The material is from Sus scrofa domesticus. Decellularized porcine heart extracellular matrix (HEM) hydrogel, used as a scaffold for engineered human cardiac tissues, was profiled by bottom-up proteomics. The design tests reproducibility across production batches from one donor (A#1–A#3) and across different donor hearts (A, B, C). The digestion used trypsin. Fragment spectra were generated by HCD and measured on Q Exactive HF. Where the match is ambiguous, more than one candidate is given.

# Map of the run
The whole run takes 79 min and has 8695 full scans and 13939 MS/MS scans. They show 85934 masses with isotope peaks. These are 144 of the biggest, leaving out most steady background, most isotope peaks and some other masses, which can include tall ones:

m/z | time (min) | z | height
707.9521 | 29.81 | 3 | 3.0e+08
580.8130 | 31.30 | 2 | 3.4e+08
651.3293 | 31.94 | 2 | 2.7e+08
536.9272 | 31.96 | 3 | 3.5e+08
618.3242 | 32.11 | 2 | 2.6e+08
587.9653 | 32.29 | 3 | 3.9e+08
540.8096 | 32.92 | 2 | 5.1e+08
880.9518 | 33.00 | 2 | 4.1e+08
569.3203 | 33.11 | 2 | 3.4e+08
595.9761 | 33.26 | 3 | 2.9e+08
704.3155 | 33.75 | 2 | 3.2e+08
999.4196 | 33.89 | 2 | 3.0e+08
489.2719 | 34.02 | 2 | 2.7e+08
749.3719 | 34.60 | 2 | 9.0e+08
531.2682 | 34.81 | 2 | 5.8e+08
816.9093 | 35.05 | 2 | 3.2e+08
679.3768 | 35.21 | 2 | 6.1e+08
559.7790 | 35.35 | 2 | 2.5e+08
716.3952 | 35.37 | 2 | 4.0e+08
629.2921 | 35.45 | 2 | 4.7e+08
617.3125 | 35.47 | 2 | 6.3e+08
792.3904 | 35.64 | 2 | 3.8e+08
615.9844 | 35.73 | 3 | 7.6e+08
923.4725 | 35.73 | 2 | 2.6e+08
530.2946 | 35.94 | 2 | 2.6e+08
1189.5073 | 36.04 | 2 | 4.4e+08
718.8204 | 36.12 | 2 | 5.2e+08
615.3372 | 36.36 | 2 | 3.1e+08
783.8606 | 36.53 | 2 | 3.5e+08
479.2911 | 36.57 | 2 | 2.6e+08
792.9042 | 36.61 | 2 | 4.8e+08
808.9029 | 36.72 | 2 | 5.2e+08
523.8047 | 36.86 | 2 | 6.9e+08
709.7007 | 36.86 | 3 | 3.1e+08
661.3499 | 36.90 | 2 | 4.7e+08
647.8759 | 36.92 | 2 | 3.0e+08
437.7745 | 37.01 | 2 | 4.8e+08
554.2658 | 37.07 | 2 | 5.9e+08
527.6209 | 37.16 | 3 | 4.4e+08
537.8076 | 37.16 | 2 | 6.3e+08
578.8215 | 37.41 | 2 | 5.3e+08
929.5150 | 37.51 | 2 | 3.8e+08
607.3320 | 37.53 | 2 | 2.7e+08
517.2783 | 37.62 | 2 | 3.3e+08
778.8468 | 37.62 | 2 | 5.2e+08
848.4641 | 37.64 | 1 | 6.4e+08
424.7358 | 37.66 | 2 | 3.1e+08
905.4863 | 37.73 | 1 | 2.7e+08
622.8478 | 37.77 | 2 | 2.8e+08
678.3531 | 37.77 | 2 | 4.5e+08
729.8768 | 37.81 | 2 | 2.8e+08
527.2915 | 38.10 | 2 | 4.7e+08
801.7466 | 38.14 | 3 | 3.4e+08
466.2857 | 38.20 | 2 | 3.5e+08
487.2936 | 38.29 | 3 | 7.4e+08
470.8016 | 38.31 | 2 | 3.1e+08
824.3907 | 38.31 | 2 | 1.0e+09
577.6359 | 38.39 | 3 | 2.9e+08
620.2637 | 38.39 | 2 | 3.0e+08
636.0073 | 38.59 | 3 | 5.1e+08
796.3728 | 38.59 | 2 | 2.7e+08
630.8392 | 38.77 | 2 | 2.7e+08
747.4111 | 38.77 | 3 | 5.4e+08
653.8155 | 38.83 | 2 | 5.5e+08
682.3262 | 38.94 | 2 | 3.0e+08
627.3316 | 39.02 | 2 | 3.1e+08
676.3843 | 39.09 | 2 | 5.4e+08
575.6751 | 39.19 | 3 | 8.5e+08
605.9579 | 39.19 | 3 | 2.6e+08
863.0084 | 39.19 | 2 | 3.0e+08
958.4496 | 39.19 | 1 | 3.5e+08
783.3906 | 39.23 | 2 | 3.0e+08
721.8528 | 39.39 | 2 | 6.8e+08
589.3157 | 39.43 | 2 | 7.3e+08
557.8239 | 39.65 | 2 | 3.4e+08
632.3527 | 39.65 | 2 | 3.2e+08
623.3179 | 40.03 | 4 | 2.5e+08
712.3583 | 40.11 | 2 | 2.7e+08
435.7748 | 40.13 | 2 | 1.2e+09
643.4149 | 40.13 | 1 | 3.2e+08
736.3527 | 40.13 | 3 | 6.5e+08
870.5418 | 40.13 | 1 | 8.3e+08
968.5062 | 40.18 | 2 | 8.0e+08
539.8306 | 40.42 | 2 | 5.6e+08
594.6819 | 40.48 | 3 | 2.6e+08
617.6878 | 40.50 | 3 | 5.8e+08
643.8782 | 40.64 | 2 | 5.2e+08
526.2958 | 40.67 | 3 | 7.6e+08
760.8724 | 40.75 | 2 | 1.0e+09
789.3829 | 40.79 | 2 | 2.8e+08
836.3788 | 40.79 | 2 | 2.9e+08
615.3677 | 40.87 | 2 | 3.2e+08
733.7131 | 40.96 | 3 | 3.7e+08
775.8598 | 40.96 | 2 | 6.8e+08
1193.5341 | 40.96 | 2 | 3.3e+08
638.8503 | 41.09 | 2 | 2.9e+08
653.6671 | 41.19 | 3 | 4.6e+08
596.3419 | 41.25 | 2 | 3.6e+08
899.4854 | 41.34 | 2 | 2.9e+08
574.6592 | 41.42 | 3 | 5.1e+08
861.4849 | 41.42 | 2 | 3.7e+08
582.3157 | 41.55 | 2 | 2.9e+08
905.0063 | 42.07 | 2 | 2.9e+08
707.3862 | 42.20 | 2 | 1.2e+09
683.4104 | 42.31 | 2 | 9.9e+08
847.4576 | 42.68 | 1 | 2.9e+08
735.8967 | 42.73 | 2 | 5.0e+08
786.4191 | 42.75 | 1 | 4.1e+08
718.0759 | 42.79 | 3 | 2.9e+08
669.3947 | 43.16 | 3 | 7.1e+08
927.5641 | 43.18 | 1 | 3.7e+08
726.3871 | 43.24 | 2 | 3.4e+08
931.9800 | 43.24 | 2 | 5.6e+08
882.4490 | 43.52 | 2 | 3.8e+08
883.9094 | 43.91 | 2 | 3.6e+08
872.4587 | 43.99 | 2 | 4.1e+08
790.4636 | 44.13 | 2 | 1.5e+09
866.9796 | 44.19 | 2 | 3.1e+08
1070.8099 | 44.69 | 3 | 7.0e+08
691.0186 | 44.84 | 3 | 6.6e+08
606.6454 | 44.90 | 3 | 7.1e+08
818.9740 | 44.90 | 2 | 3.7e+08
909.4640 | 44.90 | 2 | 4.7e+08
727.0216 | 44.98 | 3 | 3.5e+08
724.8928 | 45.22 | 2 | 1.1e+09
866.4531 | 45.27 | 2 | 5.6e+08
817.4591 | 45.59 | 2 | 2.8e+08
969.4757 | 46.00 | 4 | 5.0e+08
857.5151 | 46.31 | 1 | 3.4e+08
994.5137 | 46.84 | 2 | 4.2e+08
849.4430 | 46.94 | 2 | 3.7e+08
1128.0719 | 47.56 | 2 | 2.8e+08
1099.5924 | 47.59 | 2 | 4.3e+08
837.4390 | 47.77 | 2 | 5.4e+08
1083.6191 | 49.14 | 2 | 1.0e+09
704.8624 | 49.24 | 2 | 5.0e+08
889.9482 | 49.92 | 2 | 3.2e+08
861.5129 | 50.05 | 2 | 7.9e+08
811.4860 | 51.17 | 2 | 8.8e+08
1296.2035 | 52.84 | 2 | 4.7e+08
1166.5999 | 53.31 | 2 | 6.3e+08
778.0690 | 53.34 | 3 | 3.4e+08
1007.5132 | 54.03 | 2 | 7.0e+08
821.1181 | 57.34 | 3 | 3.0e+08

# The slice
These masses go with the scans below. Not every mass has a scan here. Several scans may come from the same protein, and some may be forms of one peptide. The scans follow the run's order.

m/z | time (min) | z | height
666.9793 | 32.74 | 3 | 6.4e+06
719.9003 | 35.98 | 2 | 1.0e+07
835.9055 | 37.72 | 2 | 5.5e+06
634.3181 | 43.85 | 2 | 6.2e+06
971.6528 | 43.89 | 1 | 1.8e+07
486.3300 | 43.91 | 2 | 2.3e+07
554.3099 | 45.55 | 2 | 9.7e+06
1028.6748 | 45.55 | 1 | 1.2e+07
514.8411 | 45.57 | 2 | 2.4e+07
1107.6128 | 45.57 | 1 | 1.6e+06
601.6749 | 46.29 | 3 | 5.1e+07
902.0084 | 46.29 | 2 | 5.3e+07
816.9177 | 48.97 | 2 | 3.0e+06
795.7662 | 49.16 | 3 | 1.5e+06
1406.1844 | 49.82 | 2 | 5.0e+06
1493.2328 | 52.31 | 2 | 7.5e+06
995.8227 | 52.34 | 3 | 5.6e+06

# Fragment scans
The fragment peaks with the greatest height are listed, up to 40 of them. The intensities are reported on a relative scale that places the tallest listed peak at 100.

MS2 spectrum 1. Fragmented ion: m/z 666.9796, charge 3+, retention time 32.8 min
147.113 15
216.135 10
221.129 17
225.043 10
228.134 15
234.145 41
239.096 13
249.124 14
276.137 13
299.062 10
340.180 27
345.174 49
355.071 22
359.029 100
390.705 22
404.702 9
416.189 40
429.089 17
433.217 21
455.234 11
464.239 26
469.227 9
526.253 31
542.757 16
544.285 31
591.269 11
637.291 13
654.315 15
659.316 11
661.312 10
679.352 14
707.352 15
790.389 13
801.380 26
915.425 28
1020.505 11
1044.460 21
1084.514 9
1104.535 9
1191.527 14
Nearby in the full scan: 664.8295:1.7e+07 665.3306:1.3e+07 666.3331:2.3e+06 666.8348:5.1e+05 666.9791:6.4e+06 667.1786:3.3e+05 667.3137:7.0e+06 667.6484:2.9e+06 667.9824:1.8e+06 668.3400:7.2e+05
Peak labels: y1 (147.113); y2 (234.145); y4 (526.253); y5 (654.315); y6 (801.380); y7 (915.425); y8 (1044.460); y9 (1191.527); b3 (416.189); b4 (544.285); b5 (707.352); b6(2+) (404.702); b8 (1084.514); b8(2+) (542.757); y2-18 (216.135); y3-18 (345.174); y5-17 (637.291); b6-18 (790.389); b7-18(2+) (469.227); b9-17(2+) (591.269); a5 (679.352); TF-28 internal (221.129); TF internal (249.124); FQ internal (276.137)
Best candidate: [Carbamidomethyl]-RSDKYTFENFQYESK [leaning]
Protein: Myozenin 2 (A0A4X1V397), if the peptide is right

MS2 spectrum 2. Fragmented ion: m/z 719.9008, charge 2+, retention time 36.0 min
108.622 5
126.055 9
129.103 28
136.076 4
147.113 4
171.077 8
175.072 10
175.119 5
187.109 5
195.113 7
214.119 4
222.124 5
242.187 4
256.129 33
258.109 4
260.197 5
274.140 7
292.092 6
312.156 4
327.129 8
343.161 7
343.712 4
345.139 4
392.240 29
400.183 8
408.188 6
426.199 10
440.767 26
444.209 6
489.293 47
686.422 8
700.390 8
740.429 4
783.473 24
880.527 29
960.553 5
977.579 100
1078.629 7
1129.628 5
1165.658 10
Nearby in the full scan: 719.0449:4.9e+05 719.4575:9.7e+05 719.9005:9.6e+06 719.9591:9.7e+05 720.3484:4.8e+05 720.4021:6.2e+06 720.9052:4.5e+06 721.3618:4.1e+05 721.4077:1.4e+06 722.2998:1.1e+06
Peak labels: y1 (175.119); y6 (686.422); y7 (783.473); y7(2+) (392.240); y8 (880.527); y8(2+) (440.767); y9 (977.579); y9(2+) (489.293); y10 (1078.629); y11 (1165.658); b2 (175.072); b3 (274.140); y9-17 (960.553); b3-18 (256.129); b4-18 (343.161); b5-18 (444.209); SV internal (187.109); PP internal (195.113)
Best candidate: SSVSTPPPPISLTR [confident]
Protein: Muscular LMNA interacting protein (A0A8D0YJ92)

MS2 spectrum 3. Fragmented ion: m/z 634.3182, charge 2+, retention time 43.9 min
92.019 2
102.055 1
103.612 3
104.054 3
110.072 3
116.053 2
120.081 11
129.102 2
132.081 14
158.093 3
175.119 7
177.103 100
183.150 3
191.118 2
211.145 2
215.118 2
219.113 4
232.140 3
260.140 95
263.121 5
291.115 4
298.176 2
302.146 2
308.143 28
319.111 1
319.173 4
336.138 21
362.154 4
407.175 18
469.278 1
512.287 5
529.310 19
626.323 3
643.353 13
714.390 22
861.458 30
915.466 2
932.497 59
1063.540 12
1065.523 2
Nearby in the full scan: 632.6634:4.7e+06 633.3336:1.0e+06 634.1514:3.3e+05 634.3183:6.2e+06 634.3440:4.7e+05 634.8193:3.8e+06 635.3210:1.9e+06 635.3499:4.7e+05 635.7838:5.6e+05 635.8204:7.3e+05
Peak labels: y1 (175.119); y2 (232.140); y3 (319.173); y5 (529.310); y6 (643.353); y7 (714.390); y8 (861.458); y9 (932.497); y10 (1063.540); b2 (336.138); b3 (407.175); y1-17 (158.093); y3-17 (302.146); y5-17 (512.287); y6-17 (626.323); y9-17 (915.466); a1 (177.103); a2 (308.143); PL-28 internal (183.150); AF-28 internal (191.118); PL internal (211.145); AF internal (219.113); PLS internal (298.176); immonium M (104.054); immonium F (120.081)
Best candidate: [Carbamidomethyl]-FMAFANPLSGR [leaning]
Protein: Myozenin 2 (A0A4X1V397), if the peptide is right

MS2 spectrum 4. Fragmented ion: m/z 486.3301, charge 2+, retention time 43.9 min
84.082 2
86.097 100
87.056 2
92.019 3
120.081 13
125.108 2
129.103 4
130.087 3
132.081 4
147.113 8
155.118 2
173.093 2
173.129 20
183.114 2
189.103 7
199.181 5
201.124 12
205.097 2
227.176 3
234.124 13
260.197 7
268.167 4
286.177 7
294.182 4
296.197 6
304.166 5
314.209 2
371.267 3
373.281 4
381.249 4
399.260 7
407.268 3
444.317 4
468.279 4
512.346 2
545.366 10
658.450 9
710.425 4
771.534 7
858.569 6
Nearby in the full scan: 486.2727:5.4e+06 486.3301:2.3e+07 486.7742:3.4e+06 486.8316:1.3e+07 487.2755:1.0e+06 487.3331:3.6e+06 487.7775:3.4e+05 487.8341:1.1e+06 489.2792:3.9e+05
Peak labels: y1 (147.113); y2 (260.197); y3 (373.281); y4 (444.317); y5 (545.366); y6 (658.450); y7 (771.534); y8 (858.569); b2 (201.124); b3 (314.209); y1-18 (129.103); y1-17 (130.087); b2-18 (183.114); b3-18 (296.197); a2 (173.129); TA internal (173.093); LL-28 internal (199.181); LL internal (227.176); LTA-18 internal (268.167); LTA internal (286.177); LLTA internal (399.260); immonium K-17 (84.082); immonium L/I (86.097)
Best candidate: LSLLTAILK [confident]
Protein: Muscular LMNA interacting protein (A0A8D0YJ92)

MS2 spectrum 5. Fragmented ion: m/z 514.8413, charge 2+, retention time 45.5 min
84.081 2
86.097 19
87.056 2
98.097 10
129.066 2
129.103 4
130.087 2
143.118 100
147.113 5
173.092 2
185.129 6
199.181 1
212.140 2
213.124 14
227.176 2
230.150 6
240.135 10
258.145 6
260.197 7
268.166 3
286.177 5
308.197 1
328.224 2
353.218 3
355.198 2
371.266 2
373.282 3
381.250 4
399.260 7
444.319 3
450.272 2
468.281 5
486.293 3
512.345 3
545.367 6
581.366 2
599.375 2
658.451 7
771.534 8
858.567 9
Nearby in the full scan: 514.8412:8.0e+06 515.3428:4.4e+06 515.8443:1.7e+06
Compared with scan 4, the neutral mass is about 57.02 Da heavier. Shared peaks include that scan's y1, y2, y3, y4, y5, y6, y7 and y8. Shifted by that mass: scan 4's b2 to 258.145.
Peak labels: y1 (147.113); y2 (260.197); y3 (373.282); y4 (444.319); y5 (545.367); y6 (658.451); y7 (771.534); y8 (858.567); b2 (258.145); y1-18 (129.103); y1-17 (130.087); b2-18 (240.135); b3-18 (353.218); a1 (143.118); a2 (230.150); TA internal (173.092); AI internal (185.129); LL-28 internal (199.181); LL internal (227.176); LTA-18 internal (268.166); LTA internal (286.177); LLT internal (328.224); LLTA internal (399.260); immonium K-17 (84.081); immonium L/I (86.097)
Best candidate: [Carbamidomethyl]-LSLLTAILK [fairly confident]
Protein: Muscular LMNA interacting protein (A0A8D0YJ92)

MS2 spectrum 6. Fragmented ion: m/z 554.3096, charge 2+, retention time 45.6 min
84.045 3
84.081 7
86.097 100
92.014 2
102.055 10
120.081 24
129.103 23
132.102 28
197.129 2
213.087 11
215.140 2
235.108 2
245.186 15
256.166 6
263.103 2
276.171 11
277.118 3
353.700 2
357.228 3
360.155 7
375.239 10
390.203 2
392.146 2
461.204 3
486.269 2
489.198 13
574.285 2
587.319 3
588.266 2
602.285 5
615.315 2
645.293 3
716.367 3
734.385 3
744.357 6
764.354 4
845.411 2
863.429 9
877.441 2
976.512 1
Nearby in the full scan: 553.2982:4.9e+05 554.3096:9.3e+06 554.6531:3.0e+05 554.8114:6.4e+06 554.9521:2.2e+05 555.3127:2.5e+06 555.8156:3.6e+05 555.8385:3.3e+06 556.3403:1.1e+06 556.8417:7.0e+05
Peak labels: y1 (132.102); y2 (245.186); b2 (276.171); b3 (375.239); b5 (587.319); b6 (734.385); b7 (863.429); b8 (976.512); b3-18 (357.228); VP internal (197.129); PD internal (213.087); DF-28 internal (235.108); DF internal (263.103); FE internal (277.118); PDF internal (360.155); FEL internal (390.203); DFE internal (392.146); PDFE internal (489.198); PDFEL internal (602.285); immonium E-18 (84.045); immonium K-17 (84.081); immonium L/I (86.097); immonium E (102.055); immonium F (120.081)
Best candidate: FKVPDFELL [confident]
Protein: Myozenin 2 (A0A4X1V397)

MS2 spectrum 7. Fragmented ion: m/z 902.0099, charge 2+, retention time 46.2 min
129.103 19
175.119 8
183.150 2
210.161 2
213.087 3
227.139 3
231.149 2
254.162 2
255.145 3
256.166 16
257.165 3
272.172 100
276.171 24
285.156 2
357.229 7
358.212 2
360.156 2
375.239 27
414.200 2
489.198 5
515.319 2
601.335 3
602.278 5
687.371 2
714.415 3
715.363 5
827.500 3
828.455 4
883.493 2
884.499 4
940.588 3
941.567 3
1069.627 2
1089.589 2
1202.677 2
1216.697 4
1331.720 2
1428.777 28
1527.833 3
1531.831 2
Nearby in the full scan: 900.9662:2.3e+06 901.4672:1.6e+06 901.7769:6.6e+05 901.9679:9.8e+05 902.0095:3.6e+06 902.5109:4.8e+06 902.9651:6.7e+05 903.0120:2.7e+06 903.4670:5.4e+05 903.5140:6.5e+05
Against scan 6, the neutral mass is about 695.40 Da heavier. The peaks in common include scan 6's b2 and b3. Moved by the same mass: scan 6's y1 to 827.500 (y7 here), y2 to 940.588 (y8 here).
Peak labels: y1 (175.119); y2 (272.172); y5 (601.335); y6 (714.415); y7 (827.500); y8 (940.588); y9 (1069.627); y10 (1216.697); y11 (1331.720); y12 (1428.777); y13 (1527.833); b2 (276.171); b3 (375.239); b9 (1089.589); b10 (1202.677); b13 (1531.831); y2-18 (254.162); y2-17 (255.145); b3-18 (357.229); b3-17 (358.212); PD internal (213.087); PDF internal (360.156); PDFE internal (489.198); PDFELL internal (715.363)
Best candidate: FKVPDFELLLLTDPR [confident]
Protein: Myozenin 2 (A0A4X1V397)

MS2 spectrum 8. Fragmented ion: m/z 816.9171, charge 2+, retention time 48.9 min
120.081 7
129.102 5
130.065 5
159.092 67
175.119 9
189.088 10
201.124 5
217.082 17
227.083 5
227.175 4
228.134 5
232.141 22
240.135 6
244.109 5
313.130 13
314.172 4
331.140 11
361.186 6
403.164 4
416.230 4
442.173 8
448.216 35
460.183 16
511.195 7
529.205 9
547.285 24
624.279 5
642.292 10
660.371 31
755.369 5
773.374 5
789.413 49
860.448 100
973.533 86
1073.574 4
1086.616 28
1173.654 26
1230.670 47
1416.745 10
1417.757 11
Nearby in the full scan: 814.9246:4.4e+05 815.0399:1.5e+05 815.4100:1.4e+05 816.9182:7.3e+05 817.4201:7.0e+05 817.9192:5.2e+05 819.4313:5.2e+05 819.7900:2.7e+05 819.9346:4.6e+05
Peak labels: y1 (175.119); y2 (232.141); y3 (361.186); y4 (448.216); y5 (547.285); y6 (660.371); y7 (789.413); y8 (860.448); y9 (973.533); y10 (1086.616); y11 (1173.654); y12 (1230.670); y13 (1416.745); b2 (217.082); b3 (403.164); b4 (460.183); b4-18 (442.173); b5-18 (529.205); b6-18 (642.292); b7-18 (755.369); a2 (189.088); SL internal (201.124); LL internal (227.175); WG internal (244.109); WGS-18 internal (313.130); LAE internal (314.172); WGS internal (331.140); immonium W (159.092); y13+i (1417.757)
Best candidate: SEWGSLLAELVSEGR [confident]
Protein: 6-phosphofructokinase (PFKL, A0A8D1EZ97)

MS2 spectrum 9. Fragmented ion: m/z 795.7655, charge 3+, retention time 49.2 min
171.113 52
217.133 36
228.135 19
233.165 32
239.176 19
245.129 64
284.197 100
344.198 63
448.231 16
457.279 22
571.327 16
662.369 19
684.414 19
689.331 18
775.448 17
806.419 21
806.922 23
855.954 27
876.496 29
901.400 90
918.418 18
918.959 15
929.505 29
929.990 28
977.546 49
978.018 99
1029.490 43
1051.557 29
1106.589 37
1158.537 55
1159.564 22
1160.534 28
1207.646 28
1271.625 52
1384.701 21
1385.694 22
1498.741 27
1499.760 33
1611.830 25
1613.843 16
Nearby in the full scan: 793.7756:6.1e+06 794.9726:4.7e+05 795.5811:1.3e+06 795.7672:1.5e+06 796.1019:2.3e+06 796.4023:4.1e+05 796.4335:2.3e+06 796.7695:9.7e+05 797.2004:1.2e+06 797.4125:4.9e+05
Peak labels: y7 (689.331); y9 (901.400); y10 (1029.490); y11 (1158.537); y12 (1271.625); y13 (1384.701); y14 (1498.741); y15 (1611.830); y15(2+) (806.419); y16(2+) (855.954); y18(2+) (978.018); y19(2+) (1051.557); b2 (171.113); b3 (284.197); FP-28 internal (217.133); LN internal (228.135); FP internal (245.129); PFV internal (344.198); PFVL internal (457.279); PFVLN internal (571.327); y15(2+)+i (806.922); y13+i (1385.694)
Best candidate: GLLFPFVLNLLEKPDRGEEGAA [confident]
Protein: BTB domain-containing protein (A0A8D0VUB2)

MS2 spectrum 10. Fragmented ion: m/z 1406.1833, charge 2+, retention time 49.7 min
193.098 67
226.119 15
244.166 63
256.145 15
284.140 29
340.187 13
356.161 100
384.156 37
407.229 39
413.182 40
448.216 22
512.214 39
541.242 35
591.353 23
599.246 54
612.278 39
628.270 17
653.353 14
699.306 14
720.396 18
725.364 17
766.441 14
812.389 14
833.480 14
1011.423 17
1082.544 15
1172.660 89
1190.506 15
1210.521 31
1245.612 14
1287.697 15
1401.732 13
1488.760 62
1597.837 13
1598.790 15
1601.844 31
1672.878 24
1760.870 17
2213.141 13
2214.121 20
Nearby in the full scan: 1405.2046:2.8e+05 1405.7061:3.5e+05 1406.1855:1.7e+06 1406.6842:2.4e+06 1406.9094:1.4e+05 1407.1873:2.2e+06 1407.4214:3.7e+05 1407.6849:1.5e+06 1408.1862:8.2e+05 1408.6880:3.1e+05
Peak labels: y2 (244.166); y3 (407.229); y5 (591.353); y6 (720.396); y7 (833.480); y10 (1172.660); y11 (1287.697); y12 (1401.732); y13 (1488.760); y14 (1601.844); y15 (1672.878); y19 (2213.141); b2 (384.156); b3 (512.214); b4 (599.246); b7 (1011.423); b9 (1210.521); a1 (193.098); a2 (356.161); PW-28 internal (256.145); PW internal (284.140); PEL internal (340.187); PWE internal (413.182); PWEQ internal (541.242); PWEQA internal (612.278); PELLEA internal (653.353); PWEQAI internal (725.364)
Best candidate: [Carbamidomethyl]-YYQSPWEQAISNDPELLEALYPK [leaning]
Protein: Myozenin 2 (A0A4X1V397), if the peptide is right

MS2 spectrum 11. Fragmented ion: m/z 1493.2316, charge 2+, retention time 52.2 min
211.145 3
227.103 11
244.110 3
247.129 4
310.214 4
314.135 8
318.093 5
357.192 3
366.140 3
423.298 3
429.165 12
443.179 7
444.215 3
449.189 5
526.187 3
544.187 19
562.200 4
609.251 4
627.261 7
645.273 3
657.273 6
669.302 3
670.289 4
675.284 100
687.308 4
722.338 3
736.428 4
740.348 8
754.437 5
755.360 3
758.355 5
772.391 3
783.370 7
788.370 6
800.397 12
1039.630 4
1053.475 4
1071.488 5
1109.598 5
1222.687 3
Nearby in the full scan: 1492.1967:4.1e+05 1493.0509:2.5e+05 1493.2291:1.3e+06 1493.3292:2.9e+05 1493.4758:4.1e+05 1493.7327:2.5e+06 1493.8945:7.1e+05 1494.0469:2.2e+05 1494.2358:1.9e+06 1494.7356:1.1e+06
Peak labels: y2 (247.129); y4 (449.189); y6 (675.284); y7 (788.370); b2 (244.110); b3 (357.192); b6 (687.308); b7 (800.397); b10 (1109.598); b11 (1222.687); y6-18 (657.273); b6-18 (669.302); b6-17 (670.289); b7-17 (783.370); IP internal (211.145); EP internal (227.103); PIV internal (310.214); PES internal (314.135); SDD internal (318.093); IPIV internal (423.298); PESD internal (429.165); PTED internal (443.179); PESDD internal (544.187); PTEDTT internal (645.273)
Best candidate: GWISENIPIVITTEPTEDTTIPESDDL [fairly confident]
Protein: Myozenin 2 (A0A4X1V397)

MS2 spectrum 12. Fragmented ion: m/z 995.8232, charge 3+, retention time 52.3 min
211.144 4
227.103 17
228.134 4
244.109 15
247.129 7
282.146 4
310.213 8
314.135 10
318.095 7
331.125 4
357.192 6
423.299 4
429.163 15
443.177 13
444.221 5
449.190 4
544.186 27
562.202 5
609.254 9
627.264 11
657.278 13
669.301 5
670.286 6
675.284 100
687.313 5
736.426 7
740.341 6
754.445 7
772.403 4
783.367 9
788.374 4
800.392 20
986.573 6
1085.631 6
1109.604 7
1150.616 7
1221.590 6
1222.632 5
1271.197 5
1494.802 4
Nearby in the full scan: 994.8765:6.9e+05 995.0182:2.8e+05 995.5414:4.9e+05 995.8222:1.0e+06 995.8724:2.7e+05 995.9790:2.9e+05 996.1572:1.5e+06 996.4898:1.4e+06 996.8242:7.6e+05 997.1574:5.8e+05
Same neutral mass as scan 11, in a different charge state and at about the same time. Recurring here: scan 11's b3, b6, b7, b10, y2, y4, y6 and y7.
Peak labels: y2 (247.129); y4 (449.190); y6 (675.284); y7 (788.374); b2 (244.109); b3 (357.192); b4 (444.221); b6 (687.313); b7 (800.392); b10 (1109.604); y6-18 (657.278); b6-18 (669.301); b6-17 (670.286); b7-17 (783.367); a7 (772.403); IP internal (211.144); EP internal (227.103); NI internal (228.134); PIV internal (310.213); PES internal (314.135); SDD internal (318.095); SEN internal (331.125); IPIV internal (423.299); PESD internal (429.163); PTED internal (443.177); PESDD internal (544.186)
Best candidate: GWISENIPIVITTEPTEDTTIPESDDL [fairly confident]
Protein: Myozenin 2 (A0A4X1V397)

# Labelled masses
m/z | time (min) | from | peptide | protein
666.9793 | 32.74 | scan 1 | [Carbamidomethyl]-RSDKYTFENFQYESK (uncertain) | Myozenin 2 (A0A4X1V397), if the peptide is right
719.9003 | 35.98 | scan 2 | SSVSTPPPPISLTR | Muscular LMNA interacting protein (A0A8D0YJ92)
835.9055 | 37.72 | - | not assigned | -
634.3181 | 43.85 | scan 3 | [Carbamidomethyl]-FMAFANPLSGR (uncertain) | Myozenin 2 (A0A4X1V397), if the peptide is right
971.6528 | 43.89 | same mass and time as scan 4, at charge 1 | LSLLTAILK | Muscular LMNA interacting protein (A0A8D0YJ92)
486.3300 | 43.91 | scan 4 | LSLLTAILK | Muscular LMNA interacting protein (A0A8D0YJ92)
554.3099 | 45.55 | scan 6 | FKVPDFELL | Myozenin 2 (A0A4X1V397)
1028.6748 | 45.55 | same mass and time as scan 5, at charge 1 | [Carbamidomethyl]-LSLLTAILK | Muscular LMNA interacting protein (A0A8D0YJ92)
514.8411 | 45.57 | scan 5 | [Carbamidomethyl]-LSLLTAILK | Muscular LMNA interacting protein (A0A8D0YJ92)
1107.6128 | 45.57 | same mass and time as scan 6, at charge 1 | FKVPDFELL | Myozenin 2 (A0A4X1V397)
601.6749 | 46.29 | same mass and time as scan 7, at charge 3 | FKVPDFELLLLTDPR | Myozenin 2 (A0A4X1V397)
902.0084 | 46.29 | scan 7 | FKVPDFELLLLTDPR | Myozenin 2 (A0A4X1V397)
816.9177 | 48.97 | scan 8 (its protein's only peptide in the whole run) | SEWGSLLAELVSEGR | PFKL (rests on one peptide)
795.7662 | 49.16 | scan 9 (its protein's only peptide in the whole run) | GLLFPFVLNLLEKPDRGEEGAA | BTB domain-containing protein (A0A8D0VUB2) (rests on one peptide)
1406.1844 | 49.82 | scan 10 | [Carbamidomethyl]-YYQSPWEQAISNDPELLEALYPK (uncertain) | Myozenin 2 (A0A4X1V397), if the peptide is right
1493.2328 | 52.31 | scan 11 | GWISENIPIVITTEPTEDTTIPESDDL | Myozenin 2 (A0A4X1V397)
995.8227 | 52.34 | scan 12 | GWISENIPIVITTEPTEDTTIPESDDL | Myozenin 2 (A0A4X1V397)

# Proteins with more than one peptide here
- Scans 2, 4 and 5: 2 peptides of Muscular LMNA interacting protein (A0A8D0YJ92). These scans cover residues 403-411 and 687-700 of its 846 residues.
- Scans 6, 7, 11 and 12: 3 peptides of Myozenin 2 (A0A4X1V397). These scans cover residues 215-229 and 249-275 of its 275 residues. Scans 1, 3 and 10 may belong here too.